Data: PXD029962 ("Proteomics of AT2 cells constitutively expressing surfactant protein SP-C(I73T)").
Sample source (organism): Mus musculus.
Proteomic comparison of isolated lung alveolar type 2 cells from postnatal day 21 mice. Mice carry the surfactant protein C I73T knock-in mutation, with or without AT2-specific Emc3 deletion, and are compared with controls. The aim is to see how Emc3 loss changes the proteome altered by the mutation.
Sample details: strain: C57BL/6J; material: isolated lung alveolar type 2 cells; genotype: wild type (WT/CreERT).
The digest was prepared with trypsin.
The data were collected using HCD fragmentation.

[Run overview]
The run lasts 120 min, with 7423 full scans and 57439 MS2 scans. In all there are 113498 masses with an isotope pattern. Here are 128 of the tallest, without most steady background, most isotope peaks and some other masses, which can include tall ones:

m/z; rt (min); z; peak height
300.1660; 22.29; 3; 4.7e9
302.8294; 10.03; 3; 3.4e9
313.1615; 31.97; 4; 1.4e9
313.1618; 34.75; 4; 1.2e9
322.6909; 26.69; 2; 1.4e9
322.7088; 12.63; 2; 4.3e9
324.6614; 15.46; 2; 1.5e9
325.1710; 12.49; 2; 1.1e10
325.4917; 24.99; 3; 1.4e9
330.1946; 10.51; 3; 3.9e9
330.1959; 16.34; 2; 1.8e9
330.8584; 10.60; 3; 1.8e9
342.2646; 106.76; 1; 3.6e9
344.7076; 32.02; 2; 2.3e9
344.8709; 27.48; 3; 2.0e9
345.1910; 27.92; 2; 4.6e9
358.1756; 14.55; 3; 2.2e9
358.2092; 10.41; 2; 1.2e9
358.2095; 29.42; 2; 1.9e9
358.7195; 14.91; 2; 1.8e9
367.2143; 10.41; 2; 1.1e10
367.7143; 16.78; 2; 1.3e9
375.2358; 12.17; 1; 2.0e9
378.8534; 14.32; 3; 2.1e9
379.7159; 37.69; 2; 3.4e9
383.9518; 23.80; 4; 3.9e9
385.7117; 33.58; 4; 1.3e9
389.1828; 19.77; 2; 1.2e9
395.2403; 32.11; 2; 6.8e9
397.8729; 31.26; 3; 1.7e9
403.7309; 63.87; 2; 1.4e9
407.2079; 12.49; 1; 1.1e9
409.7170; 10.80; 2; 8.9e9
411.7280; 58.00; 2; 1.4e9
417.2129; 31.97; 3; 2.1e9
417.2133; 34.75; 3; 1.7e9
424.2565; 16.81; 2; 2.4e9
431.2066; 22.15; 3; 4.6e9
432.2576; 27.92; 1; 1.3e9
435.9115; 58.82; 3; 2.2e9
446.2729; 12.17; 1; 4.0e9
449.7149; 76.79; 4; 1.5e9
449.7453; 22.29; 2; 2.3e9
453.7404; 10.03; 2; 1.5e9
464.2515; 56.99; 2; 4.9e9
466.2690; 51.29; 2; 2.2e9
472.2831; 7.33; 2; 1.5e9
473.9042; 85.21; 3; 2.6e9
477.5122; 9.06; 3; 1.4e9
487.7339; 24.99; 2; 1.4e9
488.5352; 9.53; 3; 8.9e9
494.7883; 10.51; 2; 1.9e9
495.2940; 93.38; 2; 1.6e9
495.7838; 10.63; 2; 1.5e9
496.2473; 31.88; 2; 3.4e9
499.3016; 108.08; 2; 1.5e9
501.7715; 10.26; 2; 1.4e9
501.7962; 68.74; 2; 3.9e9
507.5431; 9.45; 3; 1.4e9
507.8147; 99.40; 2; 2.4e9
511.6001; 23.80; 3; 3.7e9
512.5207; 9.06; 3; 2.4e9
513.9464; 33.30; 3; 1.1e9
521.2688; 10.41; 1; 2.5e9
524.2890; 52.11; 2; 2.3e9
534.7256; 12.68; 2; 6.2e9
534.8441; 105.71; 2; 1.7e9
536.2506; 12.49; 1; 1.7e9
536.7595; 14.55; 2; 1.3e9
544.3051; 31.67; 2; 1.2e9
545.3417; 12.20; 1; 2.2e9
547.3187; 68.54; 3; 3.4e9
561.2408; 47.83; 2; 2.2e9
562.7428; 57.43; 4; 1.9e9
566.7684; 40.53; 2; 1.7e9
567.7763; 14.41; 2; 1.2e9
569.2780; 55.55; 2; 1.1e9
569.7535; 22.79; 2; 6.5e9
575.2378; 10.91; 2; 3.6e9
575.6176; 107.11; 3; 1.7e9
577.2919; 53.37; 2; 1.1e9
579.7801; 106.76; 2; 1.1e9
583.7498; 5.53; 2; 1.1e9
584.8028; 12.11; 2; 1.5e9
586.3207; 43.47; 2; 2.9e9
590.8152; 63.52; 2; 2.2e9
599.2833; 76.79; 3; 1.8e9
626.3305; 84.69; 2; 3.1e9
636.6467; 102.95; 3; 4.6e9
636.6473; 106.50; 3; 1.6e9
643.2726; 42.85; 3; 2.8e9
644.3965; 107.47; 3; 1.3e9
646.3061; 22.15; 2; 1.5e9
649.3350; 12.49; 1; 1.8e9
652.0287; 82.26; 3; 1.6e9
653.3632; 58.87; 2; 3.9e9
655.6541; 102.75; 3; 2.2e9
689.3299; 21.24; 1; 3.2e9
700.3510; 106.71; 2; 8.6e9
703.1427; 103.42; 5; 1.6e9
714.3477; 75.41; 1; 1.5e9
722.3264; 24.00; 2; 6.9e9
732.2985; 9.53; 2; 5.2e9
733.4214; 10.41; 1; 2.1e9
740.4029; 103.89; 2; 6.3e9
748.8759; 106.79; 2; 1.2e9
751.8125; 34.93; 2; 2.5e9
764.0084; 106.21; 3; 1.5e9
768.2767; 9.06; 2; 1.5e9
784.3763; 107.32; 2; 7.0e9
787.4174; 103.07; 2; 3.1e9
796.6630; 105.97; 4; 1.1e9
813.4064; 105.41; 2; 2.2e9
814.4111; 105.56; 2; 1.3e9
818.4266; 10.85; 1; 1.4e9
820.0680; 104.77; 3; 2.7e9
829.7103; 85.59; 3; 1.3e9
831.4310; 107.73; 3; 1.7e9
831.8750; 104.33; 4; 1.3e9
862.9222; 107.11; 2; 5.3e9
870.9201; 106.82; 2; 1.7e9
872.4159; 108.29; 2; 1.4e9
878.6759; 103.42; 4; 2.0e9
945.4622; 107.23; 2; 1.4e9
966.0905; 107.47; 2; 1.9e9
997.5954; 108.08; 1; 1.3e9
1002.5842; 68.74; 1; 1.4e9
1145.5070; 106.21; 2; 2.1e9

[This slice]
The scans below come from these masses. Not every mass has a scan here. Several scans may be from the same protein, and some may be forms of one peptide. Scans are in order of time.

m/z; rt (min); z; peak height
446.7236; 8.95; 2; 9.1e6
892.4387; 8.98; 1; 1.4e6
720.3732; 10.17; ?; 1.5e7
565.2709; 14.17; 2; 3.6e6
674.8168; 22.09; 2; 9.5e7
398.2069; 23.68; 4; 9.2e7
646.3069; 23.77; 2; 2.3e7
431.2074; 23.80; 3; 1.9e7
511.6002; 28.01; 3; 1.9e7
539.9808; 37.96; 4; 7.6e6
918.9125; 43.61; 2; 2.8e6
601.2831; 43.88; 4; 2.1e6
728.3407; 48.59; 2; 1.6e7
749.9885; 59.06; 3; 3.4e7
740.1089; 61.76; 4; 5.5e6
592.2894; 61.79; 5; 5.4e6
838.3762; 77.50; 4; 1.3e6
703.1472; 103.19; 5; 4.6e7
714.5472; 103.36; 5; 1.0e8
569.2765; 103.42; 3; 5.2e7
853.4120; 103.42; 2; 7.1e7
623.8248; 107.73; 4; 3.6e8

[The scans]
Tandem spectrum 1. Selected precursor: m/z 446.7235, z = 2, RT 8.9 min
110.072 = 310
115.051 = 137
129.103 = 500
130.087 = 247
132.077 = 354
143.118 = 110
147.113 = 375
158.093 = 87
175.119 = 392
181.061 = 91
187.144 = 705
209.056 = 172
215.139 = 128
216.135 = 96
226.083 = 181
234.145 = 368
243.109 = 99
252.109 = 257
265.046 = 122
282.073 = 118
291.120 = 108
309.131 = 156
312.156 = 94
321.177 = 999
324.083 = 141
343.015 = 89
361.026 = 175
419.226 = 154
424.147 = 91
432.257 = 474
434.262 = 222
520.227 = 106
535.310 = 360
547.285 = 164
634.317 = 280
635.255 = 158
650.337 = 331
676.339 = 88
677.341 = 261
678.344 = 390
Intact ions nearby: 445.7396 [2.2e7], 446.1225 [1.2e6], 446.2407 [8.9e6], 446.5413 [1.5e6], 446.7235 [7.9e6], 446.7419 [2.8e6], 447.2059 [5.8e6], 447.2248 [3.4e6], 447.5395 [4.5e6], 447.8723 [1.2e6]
First choice: NQDTISSK (almost certain)
From: Albumin (ALB, P02769, Bos taurus), a common contaminant
Assigned peaks: 129.10 = y1-H2O | 130.09 = y1-NH3 | 147.11 = y1 | 216.14 = y2-H2O | 226.08 = b2-NH3 | 234.15 = y2 | 243.11 = b2 | 321.18 = y3 | 434.26 = y4 | 535.31 = y5 | 650.34 = y6

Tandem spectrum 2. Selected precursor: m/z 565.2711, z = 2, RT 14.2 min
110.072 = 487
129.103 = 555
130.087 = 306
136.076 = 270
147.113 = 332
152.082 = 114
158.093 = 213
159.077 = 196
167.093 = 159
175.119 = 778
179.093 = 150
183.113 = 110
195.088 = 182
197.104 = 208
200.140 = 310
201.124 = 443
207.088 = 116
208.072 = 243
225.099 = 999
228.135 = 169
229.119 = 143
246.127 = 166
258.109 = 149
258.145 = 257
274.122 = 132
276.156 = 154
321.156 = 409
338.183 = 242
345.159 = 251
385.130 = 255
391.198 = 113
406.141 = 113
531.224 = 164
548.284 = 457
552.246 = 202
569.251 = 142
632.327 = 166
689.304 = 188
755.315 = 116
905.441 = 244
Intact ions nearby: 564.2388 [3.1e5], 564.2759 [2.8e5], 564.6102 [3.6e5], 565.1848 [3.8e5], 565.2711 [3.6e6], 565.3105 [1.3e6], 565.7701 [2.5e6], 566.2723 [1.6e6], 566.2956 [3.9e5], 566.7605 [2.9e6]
First choice: SHC[+57.0215]IAE[+57.0215]VEK (highly likely)
From: Albumin (ALB, P02769, Bos taurus), a common contaminant
Assigned peaks: 110.07 = immonium H | 129.10 = y1-H2O | 130.09 = y1-NH3 | 147.11 = y1 | 197.10 = a2 | 207.09 = b2-H2O | 225.10 = b2 | 258.15 = y2-H2O | 276.16 = y2 | 345.16 = C[+57.0215]IA internal | 385.13 = b3 | 531.22 = C[+57.0215]IAE[+57.0215] internal | 569.25 = b5 | 632.33 = y5 | 755.32 = b6 | 905.44 = y7

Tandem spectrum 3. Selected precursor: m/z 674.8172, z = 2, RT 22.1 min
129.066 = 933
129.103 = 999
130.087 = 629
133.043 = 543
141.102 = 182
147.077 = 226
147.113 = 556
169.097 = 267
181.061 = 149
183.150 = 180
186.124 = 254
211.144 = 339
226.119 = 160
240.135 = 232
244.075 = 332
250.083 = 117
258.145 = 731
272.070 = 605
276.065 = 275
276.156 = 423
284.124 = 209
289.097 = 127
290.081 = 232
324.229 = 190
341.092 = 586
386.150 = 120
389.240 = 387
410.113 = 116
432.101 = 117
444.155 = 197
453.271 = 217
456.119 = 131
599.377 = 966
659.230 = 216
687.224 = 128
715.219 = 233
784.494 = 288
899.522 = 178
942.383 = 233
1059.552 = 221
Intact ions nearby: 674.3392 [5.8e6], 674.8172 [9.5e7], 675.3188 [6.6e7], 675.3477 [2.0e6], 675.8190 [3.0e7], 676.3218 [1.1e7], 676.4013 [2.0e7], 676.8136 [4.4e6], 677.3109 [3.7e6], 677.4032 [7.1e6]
First choice: EC[+57.0215]C[+57.0215]DK[+57.0215]PLLEK (more likely than not)
From: Albumin (ALB, P02769, Bos taurus), a common contaminant, if the peptide is right
Assigned peaks: 129.10 = y1-H2O | 130.09 = y1-NH3 | 133.04 = immonium C(cam) | 147.11 = y1 | 183.15 = PL-CO internal | 211.14 = PL internal | 258.15 = y2-H2O | 272.07 = b2-H2O | 276.07 = C[+57.0215]D internal | 276.16 = y2 | 290.08 = b2 | 324.23 = PLL internal | 389.24 = y3 | 432.10 = b3-H2O | 453.27 = PLLE internal | 599.38 = y5 | 784.49 = y6 | 899.52 = y7 | 942.38 = b7-H2O | 1059.55 = y8

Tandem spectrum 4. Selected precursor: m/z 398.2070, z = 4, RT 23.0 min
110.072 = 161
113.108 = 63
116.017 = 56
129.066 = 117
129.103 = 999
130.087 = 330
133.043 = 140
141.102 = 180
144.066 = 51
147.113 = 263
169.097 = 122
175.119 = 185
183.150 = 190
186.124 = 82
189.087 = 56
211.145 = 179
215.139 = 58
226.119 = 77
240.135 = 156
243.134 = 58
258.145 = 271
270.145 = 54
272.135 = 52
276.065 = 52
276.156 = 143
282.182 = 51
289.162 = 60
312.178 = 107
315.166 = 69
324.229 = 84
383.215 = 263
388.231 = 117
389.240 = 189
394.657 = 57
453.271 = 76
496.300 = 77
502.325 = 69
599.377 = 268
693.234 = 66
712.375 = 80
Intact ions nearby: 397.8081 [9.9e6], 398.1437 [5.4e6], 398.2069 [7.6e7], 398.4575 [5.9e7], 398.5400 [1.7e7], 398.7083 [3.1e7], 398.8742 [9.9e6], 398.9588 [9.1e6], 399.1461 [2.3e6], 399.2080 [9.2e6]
First choice: [+57.0215]-LKEC[+57.0215]C[+57.0215]DKPLLEK (less likely); else LK[+57.0215]EC[+57.0215]C[+57.0215]DKPLLEK (less likely)
From: Albumin (ALB, P02769, Bos taurus), a common contaminant, if the peptide is right
Assigned peaks under the best match: 129.10 = y1-H2O | 130.09 = y1-NH3 | 133.04 = immonium C(cam) | 141.10 = b2-H2O 2+ | 147.11 = y1 | 258.15 = y2-H2O | 276.16 = y2 | 282.18 = b2-NH3 | 324.23 = PLL internal | 389.24 = y3 | 453.27 = PLLE internal | 502.33 = y4 | 599.38 = y5

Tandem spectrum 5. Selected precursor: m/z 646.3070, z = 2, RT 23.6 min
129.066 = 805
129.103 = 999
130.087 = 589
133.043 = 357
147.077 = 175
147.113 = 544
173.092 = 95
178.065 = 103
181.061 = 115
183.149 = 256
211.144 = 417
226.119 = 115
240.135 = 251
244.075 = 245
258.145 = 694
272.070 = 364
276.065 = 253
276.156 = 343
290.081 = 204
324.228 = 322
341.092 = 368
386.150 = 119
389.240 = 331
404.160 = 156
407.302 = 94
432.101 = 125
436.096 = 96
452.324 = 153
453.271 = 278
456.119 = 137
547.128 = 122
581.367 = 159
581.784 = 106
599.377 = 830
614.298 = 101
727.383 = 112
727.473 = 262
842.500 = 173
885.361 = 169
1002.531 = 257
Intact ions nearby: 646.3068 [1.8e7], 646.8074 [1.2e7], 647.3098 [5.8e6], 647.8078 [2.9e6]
First choice: EC[+57.0215]C[+57.0215]DKPLLEK (almost certain)
From: Albumin (ALB, P02769, Bos taurus), a common contaminant
Assigned peaks: 129.10 = y1-H2O | 130.09 = y1-NH3 | 133.04 = immonium C(cam) | 147.11 = y1 | 183.15 = PL-CO internal | 211.14 = PL internal | 258.15 = y2-H2O | 272.07 = b2-H2O | 276.07 = C[+57.0215]D internal | 276.16 = y2 | 290.08 = b2 | 324.23 = PLL internal | 389.24 = y3 | 404.16 = C[+57.0215]DK internal | 432.10 = b3-H2O | 436.10 = C[+57.0215]C[+57.0215]D internal | 452.32 = KPLL internal | 453.27 = PLLE internal | 547.13 = b4-H2O | 581.37 = y5-H2O | 581.78 = y9 2+ | 599.38 = y5 | 727.47 = y6 | 842.50 = y7 | 885.36 = b7-H2O | 1002.53 = y8

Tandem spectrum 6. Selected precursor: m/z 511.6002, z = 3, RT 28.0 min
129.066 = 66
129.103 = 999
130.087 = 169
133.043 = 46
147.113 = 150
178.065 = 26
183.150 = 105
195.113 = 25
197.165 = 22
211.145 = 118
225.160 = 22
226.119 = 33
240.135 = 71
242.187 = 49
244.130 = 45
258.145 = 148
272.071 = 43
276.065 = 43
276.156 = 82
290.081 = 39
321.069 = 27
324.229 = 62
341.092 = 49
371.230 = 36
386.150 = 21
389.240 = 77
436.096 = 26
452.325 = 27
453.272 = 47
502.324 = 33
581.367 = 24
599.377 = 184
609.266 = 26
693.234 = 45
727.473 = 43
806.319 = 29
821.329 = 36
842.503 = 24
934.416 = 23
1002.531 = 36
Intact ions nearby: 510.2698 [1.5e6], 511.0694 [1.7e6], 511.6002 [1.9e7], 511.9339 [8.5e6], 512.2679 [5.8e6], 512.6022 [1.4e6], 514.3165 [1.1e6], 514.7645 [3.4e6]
Relative to scan 5, the neutral mass is about 241.18 Da heavier. Recurring here: that scan's y1, y2, y3, y5, y6, y7 and y8.
First choice: LKEC[+57.0215]C[+57.0215]DKPLLEK (almost certain)
From: Albumin (ALB, P02769, Bos taurus), a common contaminant
Assigned peaks: 129.10 = y1-H2O | 130.09 = y1-NH3 | 133.04 = immonium C(cam) | 147.11 = y1 | 225.16 = b2-NH3 | 242.19 = b2 | 258.15 = y2-H2O | 276.16 = y2 | 324.23 = PLL internal | 371.23 = b3 | 389.24 = y3 | 436.10 = C[+57.0215]C[+57.0215]D internal | 452.33 = KPLL internal | 453.27 = PLLE internal | 502.32 = y4 | 581.37 = y5-H2O | 599.38 = y5 | 727.47 = y6 | 806.32 = b6 | 842.50 = y7 | 934.42 = b7 | 1002.53 = y8

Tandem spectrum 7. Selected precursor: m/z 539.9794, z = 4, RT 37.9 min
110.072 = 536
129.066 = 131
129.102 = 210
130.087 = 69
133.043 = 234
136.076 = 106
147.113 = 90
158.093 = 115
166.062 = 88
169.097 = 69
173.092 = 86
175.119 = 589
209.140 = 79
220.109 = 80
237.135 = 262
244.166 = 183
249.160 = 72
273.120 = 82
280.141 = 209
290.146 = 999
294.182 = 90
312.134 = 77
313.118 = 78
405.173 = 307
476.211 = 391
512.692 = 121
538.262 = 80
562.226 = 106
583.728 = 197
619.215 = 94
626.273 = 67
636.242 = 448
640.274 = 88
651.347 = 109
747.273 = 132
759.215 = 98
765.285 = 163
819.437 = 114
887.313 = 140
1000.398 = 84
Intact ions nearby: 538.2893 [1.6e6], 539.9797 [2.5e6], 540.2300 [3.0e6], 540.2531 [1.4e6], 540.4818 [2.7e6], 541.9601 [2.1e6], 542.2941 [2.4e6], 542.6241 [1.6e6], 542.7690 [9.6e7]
First choice: [+43.0058]-VHKEC[+57.0215]C[+57.0215]HGDLLEC[+57.0215]ADDR (more likely than not)
From: Albumin (ALB, P02769, Bos taurus), a common contaminant, if the peptide is right
Assigned peaks: 110.07 = immonium H | 133.04 = immonium C(cam) | 158.09 = y1-NH3 | 175.12 = y1 | 273.12 = y2-NH3 | 280.14 = b2 | 290.15 = y2 | 405.17 = y3 | 476.21 = y4 | 583.73 = b9 2+ | 619.22 = y5-NH3 | 636.24 = y5 | 640.27 = b10 2+ | 747.27 = y6-H2O | 765.29 = y6

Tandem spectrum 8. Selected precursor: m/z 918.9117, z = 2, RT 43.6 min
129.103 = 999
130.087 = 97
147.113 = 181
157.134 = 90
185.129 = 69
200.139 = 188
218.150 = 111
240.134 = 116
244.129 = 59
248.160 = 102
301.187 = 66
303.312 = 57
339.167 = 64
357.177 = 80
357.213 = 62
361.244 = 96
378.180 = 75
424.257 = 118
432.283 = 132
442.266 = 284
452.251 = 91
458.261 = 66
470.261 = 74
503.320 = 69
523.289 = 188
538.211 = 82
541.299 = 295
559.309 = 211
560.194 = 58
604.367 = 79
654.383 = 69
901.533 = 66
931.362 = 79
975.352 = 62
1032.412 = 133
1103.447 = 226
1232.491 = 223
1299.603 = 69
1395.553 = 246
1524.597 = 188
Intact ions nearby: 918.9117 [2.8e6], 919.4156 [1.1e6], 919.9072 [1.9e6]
First choice: LAKEYEATLEEC[+57.0215]C[+57.0215]AK plus a sodium ion in place of a proton (+21.982 Da), site not determined (highly likely)
From: Albumin (ALB, P02769, Bos taurus), a common contaminant
Assigned peaks: 129.10 = y1-H2O | 130.09 = y1-NH3 | 147.11 = y1 | 157.13 = a2 | 185.13 = b2 | 200.14 = y2-H2O | 218.15 = y2 | 378.18 = y3 | 424.26 = b4-H2O | 442.27 = b4 | 538.21 = y4 | 931.36 = y7 | 1032.41 = y8 | 1103.45 = y9 | 1232.49 = y10 | 1299.60 = b11 | 1395.55 = y11 | 1524.60 = y12

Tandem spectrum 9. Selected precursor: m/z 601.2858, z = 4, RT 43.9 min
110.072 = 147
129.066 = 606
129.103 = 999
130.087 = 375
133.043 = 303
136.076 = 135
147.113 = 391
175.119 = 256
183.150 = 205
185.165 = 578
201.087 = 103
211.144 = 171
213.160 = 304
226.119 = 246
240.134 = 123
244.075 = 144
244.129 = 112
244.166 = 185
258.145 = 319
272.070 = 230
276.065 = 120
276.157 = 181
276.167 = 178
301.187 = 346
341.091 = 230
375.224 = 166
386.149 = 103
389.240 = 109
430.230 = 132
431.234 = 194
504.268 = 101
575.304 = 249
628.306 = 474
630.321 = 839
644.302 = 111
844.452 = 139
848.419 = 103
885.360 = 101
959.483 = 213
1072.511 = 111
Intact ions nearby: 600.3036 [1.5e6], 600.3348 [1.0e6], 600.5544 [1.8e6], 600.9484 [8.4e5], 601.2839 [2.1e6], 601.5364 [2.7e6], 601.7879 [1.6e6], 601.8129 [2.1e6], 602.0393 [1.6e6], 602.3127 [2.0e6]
First choice: EC[+57.0215]C[+57.0215]DKPLLEK[+57.0215]SHC[+57.0215]IAEVEK (less likely)
From: Albumin (ALB, P02769, Bos taurus), a common contaminant, if the peptide is right
Assigned peaks: 110.07 = immonium H | 129.10 = y1-H2O | 130.09 = y1-NH3 | 133.04 = immonium C(cam) | 147.11 = y1 | 258.15 = y2-H2O | 272.07 = b2-H2O | 276.16 = y2 | 375.22 = y3 | 504.27 = y4 | 575.30 = y5 | 848.42 = y7 | 885.36 = b7-H2O | 1072.51 = y9

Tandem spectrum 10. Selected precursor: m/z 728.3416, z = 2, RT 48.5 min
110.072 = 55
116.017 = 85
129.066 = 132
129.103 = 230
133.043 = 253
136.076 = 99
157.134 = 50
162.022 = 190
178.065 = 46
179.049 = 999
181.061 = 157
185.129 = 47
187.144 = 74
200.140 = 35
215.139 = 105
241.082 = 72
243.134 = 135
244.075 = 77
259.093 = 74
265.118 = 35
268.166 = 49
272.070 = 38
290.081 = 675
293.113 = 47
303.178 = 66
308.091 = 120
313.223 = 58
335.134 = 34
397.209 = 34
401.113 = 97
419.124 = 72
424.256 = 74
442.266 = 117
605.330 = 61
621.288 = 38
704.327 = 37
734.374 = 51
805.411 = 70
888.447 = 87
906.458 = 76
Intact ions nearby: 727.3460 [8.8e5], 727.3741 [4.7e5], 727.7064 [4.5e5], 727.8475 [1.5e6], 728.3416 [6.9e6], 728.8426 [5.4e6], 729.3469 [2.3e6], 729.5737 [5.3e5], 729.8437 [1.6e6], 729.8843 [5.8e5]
First choice: LAKEYEATLEEC[+57.0215] (almost certain)
From: Albumin (ALB, P02769, Bos taurus), a common contaminant
Assigned peaks: 133.04 = immonium C(cam) | 136.08 = immonium Y | 157.13 = a2 | 179.05 = y1 | 185.13 = b2 | 187.14 = TL-CO internal | 200.14 = AK internal | 215.14 = TL internal | 241.08 = EE-H2O internal | 243.13 = LE internal | 259.09 = EE internal | 265.12 = EY-CO internal | 290.08 = y2-H2O | 293.11 = EY internal | 308.09 = y2 | 313.22 = b3 | 419.12 = y3-H2O | 424.26 = b4-H2O | 442.27 = b4 | 605.33 = b5 | 734.37 = b6 | 805.41 = b7 | 888.45 = b8-H2O | 906.46 = b8

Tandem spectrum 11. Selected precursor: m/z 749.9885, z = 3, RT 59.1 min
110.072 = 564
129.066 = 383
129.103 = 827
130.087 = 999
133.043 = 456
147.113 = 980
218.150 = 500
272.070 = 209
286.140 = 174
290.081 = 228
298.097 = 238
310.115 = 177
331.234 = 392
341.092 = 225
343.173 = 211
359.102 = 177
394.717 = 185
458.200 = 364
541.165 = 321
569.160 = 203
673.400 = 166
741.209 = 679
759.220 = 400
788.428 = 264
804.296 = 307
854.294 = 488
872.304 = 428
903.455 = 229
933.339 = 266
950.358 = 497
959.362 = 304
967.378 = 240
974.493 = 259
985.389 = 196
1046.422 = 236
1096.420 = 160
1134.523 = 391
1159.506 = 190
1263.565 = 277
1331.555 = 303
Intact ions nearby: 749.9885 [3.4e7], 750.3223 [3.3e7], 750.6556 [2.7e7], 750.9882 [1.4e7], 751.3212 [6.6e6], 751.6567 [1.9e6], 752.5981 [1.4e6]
First choice: EC[+57.0215]C[+57.0215]HGDLLEC[+57.0215]ADDRADLAK (almost certain)
From: Albumin (ALB, P02769, Bos taurus), a common contaminant
Assigned peaks: 110.07 = immonium H | 129.10 = y1-H2O | 130.09 = y1-NH3 | 133.04 = immonium C(cam) | 147.11 = y1 | 218.15 = y2 | 272.07 = b2-H2O | 286.14 = GDL internal | 290.08 = b2 | 298.10 = C[+57.0215]H internal | 310.12 = HGD internal | 331.23 = y3 | 343.17 = DRA internal | 394.72 = y7 2+ | 458.20 = ADDR internal | 569.16 = b4-H2O | 673.40 = y6 | 741.21 = b6-H2O | 759.22 = b6 | 788.43 = y7 | 854.29 = b7-H2O | 872.30 = b7 | 903.46 = y8 | 950.36 = b16-H2O 2+ | 959.36 = b16 2+ | 967.38 = b8-H2O | 974.49 = y9 | 985.39 = b8 | 1096.42 = b9-H2O | 1134.52 = y10 | 1263.57 = y11

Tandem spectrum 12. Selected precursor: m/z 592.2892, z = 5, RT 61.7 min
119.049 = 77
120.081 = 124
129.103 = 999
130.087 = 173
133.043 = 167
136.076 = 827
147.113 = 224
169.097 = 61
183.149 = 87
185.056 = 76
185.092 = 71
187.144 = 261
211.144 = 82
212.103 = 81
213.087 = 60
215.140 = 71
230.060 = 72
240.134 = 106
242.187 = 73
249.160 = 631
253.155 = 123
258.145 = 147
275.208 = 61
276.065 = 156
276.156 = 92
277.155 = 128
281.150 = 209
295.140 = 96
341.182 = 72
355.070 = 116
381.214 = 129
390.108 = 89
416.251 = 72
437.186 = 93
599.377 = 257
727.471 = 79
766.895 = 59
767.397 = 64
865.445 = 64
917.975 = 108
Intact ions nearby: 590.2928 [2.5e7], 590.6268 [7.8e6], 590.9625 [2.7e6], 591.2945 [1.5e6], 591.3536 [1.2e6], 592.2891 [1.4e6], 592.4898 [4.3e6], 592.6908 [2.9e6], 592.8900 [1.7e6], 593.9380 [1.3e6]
Compared with scan 6, this peptide measures about 1424.63 Da heavier. The peaks in common include scan 6's y1, y2, y5 and y6.
First choice: YIC[+57.0215]DNQDTISSKLKEC[+57.0215]C[+57.0215]DKPLLEK (highly likely)
From: Albumin (ALB, P02769, Bos taurus), a common contaminant
Assigned peaks: 129.10 = y1-H2O | 130.09 = y1-NH3 | 133.04 = immonium C(cam) | 136.08 = immonium Y | 147.11 = y1 | 183.15 = PL-CO internal | 187.14 = TI-CO internal | 211.14 = PL internal | 215.14 = TI internal | 242.19 = KL internal | 249.16 = a2 | 258.15 = y2-H2O | 276.07 = C[+57.0215]D internal | 276.16 = y2 | 277.16 = b2 | 341.18 = DKP internal | 390.11 = C[+57.0215]DN internal | 416.25 = ISSK internal | 437.19 = b3 | 599.38 = y5 | 727.47 = y6 | 766.90 = y12 2+ | 767.40 = y12 2+ isotope | 917.98 = y15 2+

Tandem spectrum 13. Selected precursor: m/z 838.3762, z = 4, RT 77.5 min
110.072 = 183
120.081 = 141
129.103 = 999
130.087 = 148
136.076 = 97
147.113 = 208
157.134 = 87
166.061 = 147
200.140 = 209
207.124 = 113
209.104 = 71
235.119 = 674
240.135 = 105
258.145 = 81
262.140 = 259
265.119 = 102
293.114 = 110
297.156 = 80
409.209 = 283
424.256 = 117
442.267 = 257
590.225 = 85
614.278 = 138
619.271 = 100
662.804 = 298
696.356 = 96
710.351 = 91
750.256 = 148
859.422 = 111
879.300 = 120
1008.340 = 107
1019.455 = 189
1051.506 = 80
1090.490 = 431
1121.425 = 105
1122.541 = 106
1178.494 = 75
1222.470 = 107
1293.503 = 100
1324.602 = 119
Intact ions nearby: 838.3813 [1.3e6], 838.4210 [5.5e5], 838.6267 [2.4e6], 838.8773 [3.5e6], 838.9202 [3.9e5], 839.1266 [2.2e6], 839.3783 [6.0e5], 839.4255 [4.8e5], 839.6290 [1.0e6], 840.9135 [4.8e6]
First choice: LAKEYEATLEEC[+57.0215]C[+57.0215]AKDDPHAC[+57.0215]YSTVFDK (highly likely)
From: Albumin (ALB, P02769, Bos taurus), a common contaminant
Assigned peaks: 110.07 = immonium H | 120.08 = immonium F | 129.10 = y1-H2O | 130.09 = y1-NH3 | 136.08 = immonium Y | 147.11 = y1 | 157.13 = a2 | 200.14 = AK internal | 207.12 = PH-CO internal | 209.10 = HA internal | 235.12 = PH internal | 240.14 = KE-H2O internal | 258.15 = KE internal | 262.14 = y2 | 265.12 = EY-CO internal | 293.11 = EY internal | 409.21 = y3 | 424.26 = b4-H2O | 442.27 = b4 | 614.28 = y10 2+ | 662.80 = y11 2+ | 696.36 = y6 | 859.42 = y7 | 1019.46 = y8 | 1090.49 = y9 | 1324.60 = y11

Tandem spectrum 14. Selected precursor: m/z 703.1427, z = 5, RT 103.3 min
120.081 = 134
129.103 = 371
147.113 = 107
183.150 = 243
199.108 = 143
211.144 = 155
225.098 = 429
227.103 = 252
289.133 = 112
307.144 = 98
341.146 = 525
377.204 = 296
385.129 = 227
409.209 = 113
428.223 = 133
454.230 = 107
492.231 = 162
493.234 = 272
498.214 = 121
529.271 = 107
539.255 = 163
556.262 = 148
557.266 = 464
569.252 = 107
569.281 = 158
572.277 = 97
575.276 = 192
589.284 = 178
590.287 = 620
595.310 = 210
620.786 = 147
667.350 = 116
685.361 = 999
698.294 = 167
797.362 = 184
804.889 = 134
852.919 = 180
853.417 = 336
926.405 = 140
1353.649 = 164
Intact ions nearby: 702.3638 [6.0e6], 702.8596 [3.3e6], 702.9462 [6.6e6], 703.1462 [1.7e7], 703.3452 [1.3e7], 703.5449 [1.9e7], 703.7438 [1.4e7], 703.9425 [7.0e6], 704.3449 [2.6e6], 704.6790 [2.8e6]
Compared with scan 2, this peptide measures about 2382.15 Da heavier. Recurring here: that scan's b2, b3, b5 and y1.
First choice: SHC[+57.0215]IAEVEKDAIPENLPPLTADFAEDKDVC[+57.0215]K (highly likely)
From: Albumin (ALB, P02769, Bos taurus), a common contaminant
Assigned peaks: 120.08 = immonium F | 129.10 = y1-H2O | 147.11 = y1 | 225.10 = b2 | 289.13 = y2-H2O | 307.14 = y2 | 341.15 = PEN internal | 385.13 = b3 | 454.23 = IPEN internal | 498.21 = b4 | 556.26 = y9 2+ | 569.25 = b5 | 569.28 = y15 3+ | 595.31 = PPLTAD internal | 620.79 = b11 2+ | 698.29 = b6 | 797.36 = b7 | 804.89 = y14 2+ | 853.42 = y15 2+ | 926.41 = b8 | 1353.65 = b12

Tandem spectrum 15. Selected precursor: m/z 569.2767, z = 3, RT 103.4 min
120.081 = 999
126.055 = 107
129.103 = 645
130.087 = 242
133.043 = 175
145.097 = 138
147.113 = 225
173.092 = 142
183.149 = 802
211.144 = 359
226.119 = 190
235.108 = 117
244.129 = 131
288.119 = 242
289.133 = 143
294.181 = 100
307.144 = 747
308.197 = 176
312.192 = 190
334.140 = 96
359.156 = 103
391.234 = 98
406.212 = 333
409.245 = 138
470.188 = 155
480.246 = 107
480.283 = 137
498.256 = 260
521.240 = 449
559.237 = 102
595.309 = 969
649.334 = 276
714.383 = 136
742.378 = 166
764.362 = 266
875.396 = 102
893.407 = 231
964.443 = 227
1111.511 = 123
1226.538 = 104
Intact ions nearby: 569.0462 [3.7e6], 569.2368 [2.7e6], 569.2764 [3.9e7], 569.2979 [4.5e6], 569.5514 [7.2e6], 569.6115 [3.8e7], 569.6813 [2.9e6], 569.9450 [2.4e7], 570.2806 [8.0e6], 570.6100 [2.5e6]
First choice: PPLTADFAEDKDVC[+57.0215]K (almost certain)
From: Albumin (ALB, P02769, Bos taurus), a common contaminant
Assigned peaks: 120.08 = immonium F | 129.10 = y1-H2O | 130.09 = y1-NH3 | 133.04 = immonium C(cam) | 145.10 = TA-CO internal | 147.11 = y1 | 173.09 = TA internal | 183.15 = PL-CO internal | 211.14 = PL internal | 244.13 = DK internal | 288.12 = TAD internal | 289.13 = y2-H2O | 294.18 = PLT-H2O internal | 307.14 = y2 | 308.20 = b3 | 312.19 = PLT internal | 334.14 = ADF internal | 359.16 = DKD internal | 391.23 = b4-H2O | 406.21 = y3 | 409.25 = b4 | 480.28 = b5 | 498.26 = PLTAD internal | 521.24 = y4 | 595.31 = b6 | 649.33 = y5 | 714.38 = a7 | 742.38 = b7 | 764.36 = y6 | 875.40 = y7-H2O | 893.41 = y7 | 964.44 = y8 | 1111.51 = y9 | 1226.54 = y10

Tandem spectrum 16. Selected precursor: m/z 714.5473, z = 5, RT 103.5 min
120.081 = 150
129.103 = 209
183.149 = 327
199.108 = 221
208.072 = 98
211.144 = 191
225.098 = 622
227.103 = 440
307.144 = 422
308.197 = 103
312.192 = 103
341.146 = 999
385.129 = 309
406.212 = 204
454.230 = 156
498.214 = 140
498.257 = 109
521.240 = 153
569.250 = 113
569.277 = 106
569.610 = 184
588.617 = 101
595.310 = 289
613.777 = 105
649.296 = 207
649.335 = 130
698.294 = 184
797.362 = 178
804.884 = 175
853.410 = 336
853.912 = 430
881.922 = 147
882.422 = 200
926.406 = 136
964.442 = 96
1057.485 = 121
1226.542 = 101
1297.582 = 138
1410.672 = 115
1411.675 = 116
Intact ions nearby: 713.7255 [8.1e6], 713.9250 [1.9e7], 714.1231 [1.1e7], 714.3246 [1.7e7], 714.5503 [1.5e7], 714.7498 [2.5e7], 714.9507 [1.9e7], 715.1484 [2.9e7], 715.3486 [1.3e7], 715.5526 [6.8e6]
Relative to scan 14, this peptide measures about 57.02 Da heavier. Recurring here: that scan's b5, b6, b7, b8, y2, y14 2+, y15 2+ and y15 3+. Moved by the same mass, divided by the ion's charge: that scan's b11 2+ to 649.30, b12 to 1410.67.
First choice: SHC[+57.0215]IAEVEK[+57.0215]DAIPENLPPLTADFAEDKDVC[+57.0215]K (more likely than not)
From: Albumin (ALB, P02769, Bos taurus), a common contaminant, if the peptide is right
Assigned peaks: 120.08 = immonium F | 129.10 = y1-H2O | 183.15 = IP-CO internal | 199.11 = PE-CO internal | 211.14 = IP internal | 225.10 = b2 | 227.10 = PE internal | 307.14 = y2 | 308.20 = LPP internal | 312.19 = PLT internal | 341.15 = PEN internal | 385.13 = b3 | 406.21 = y3 | 454.23 = IPEN internal | 498.21 = b4 | 498.26 = PLTAD internal | 521.24 = y4 | 569.25 = b5 | 569.28 = y15 3+ | 569.61 = y15 3+ isotope | 595.31 = PPLTAD internal | 613.78 = b10 2+ | 649.30 = b11 2+ | 649.34 = y5 | 698.29 = b6 | 797.36 = b7 | 804.88 = y14 2+ | 853.41 = y15 2+ | 853.91 = y15 2+ isotope | 926.41 = b8 | 964.44 = y8 | 1226.54 = b10 | 1297.58 = b11 | 1410.67 = b12 | 1411.68 = b12 isotope

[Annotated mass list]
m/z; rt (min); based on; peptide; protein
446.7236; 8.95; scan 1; NQDTISSK; ALB of Bos taurus, a contaminant
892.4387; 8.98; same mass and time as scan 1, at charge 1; NQDTISSK; ALB of Bos taurus, a contaminant
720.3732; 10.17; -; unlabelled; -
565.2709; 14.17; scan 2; SHC[+57.0215]IAE[+57.0215]VEK; ALB of Bos taurus, a contaminant
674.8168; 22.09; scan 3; EC[+57.0215]C[+57.0215]DK[+57.0215]PLLEK (uncertain); ALB of Bos taurus, a contaminant, if the peptide is right
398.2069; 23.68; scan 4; [+57.0215]-LKEC[+57.0215]C[+57.0215]DKPLLEK (only a guess); ALB of Bos taurus, a contaminant, if the peptide is right
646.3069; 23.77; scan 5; EC[+57.0215]C[+57.0215]DKPLLEK; ALB of Bos taurus, a contaminant
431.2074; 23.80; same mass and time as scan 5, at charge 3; EC[+57.0215]C[+57.0215]DKPLLEK; ALB of Bos taurus, a contaminant
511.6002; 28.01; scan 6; LKEC[+57.0215]C[+57.0215]DKPLLEK; ALB of Bos taurus, a contaminant
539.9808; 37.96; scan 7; [+43.0058]-VHKEC[+57.0215]C[+57.0215]HGDLLEC[+57.0215]ADDR (uncertain); ALB of Bos taurus, a contaminant, if the peptide is right
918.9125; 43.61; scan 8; LAKEYEATLEEC[+57.0215]C[+57.0215]AK plus a sodium ion in place of a proton (+21.982 Da), site not determined; ALB of Bos taurus, a contaminant
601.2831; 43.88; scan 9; EC[+57.0215]C[+57.0215]DKPLLEK[+57.0215]SHC[+57.0215]IAEVEK (only a guess); ALB of Bos taurus, a contaminant, if the peptide is right
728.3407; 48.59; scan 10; LAKEYEATLEEC[+57.0215]; ALB of Bos taurus, a contaminant
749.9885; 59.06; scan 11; EC[+57.0215]C[+57.0215]HGDLLEC[+57.0215]ADDRADLAK; ALB of Bos taurus, a contaminant
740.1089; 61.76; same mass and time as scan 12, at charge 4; YIC[+57.0215]DNQDTISSKLKEC[+57.0215]C[+57.0215]DKPLLEK; ALB of Bos taurus, a contaminant
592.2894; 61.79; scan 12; YIC[+57.0215]DNQDTISSKLKEC[+57.0215]C[+57.0215]DKPLLEK; ALB of Bos taurus, a contaminant
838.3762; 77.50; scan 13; LAKEYEATLEEC[+57.0215]C[+57.0215]AKDDPHAC[+57.0215]YSTVFDK; ALB of Bos taurus, a contaminant
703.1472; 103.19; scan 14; SHC[+57.0215]IAEVEKDAIPENLPPLTADFAEDKDVC[+57.0215]K; ALB of Bos taurus, a contaminant
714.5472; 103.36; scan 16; SHC[+57.0215]IAEVEK[+57.0215]DAIPENLPPLTADFAEDKDVC[+57.0215]K (uncertain); ALB of Bos taurus, a contaminant, if the peptide is right
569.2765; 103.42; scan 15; PPLTADFAEDKDVC[+57.0215]K; ALB of Bos taurus, a contaminant
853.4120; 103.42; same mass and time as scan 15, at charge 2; PPLTADFAEDKDVC[+57.0215]K; ALB of Bos taurus, a contaminant
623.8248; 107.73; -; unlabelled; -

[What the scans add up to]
- Scans 1, 2, 5, 6, 8, 10, 11, 12, 13, 14 and 15: 11 peptides of Albumin (ALB, P02769, Bos taurus), a common contaminant. These scans cover residues 267-340 and 372-399 of its 607 residues. Scans 3, 4, 7, 9 and 16 may belong here too.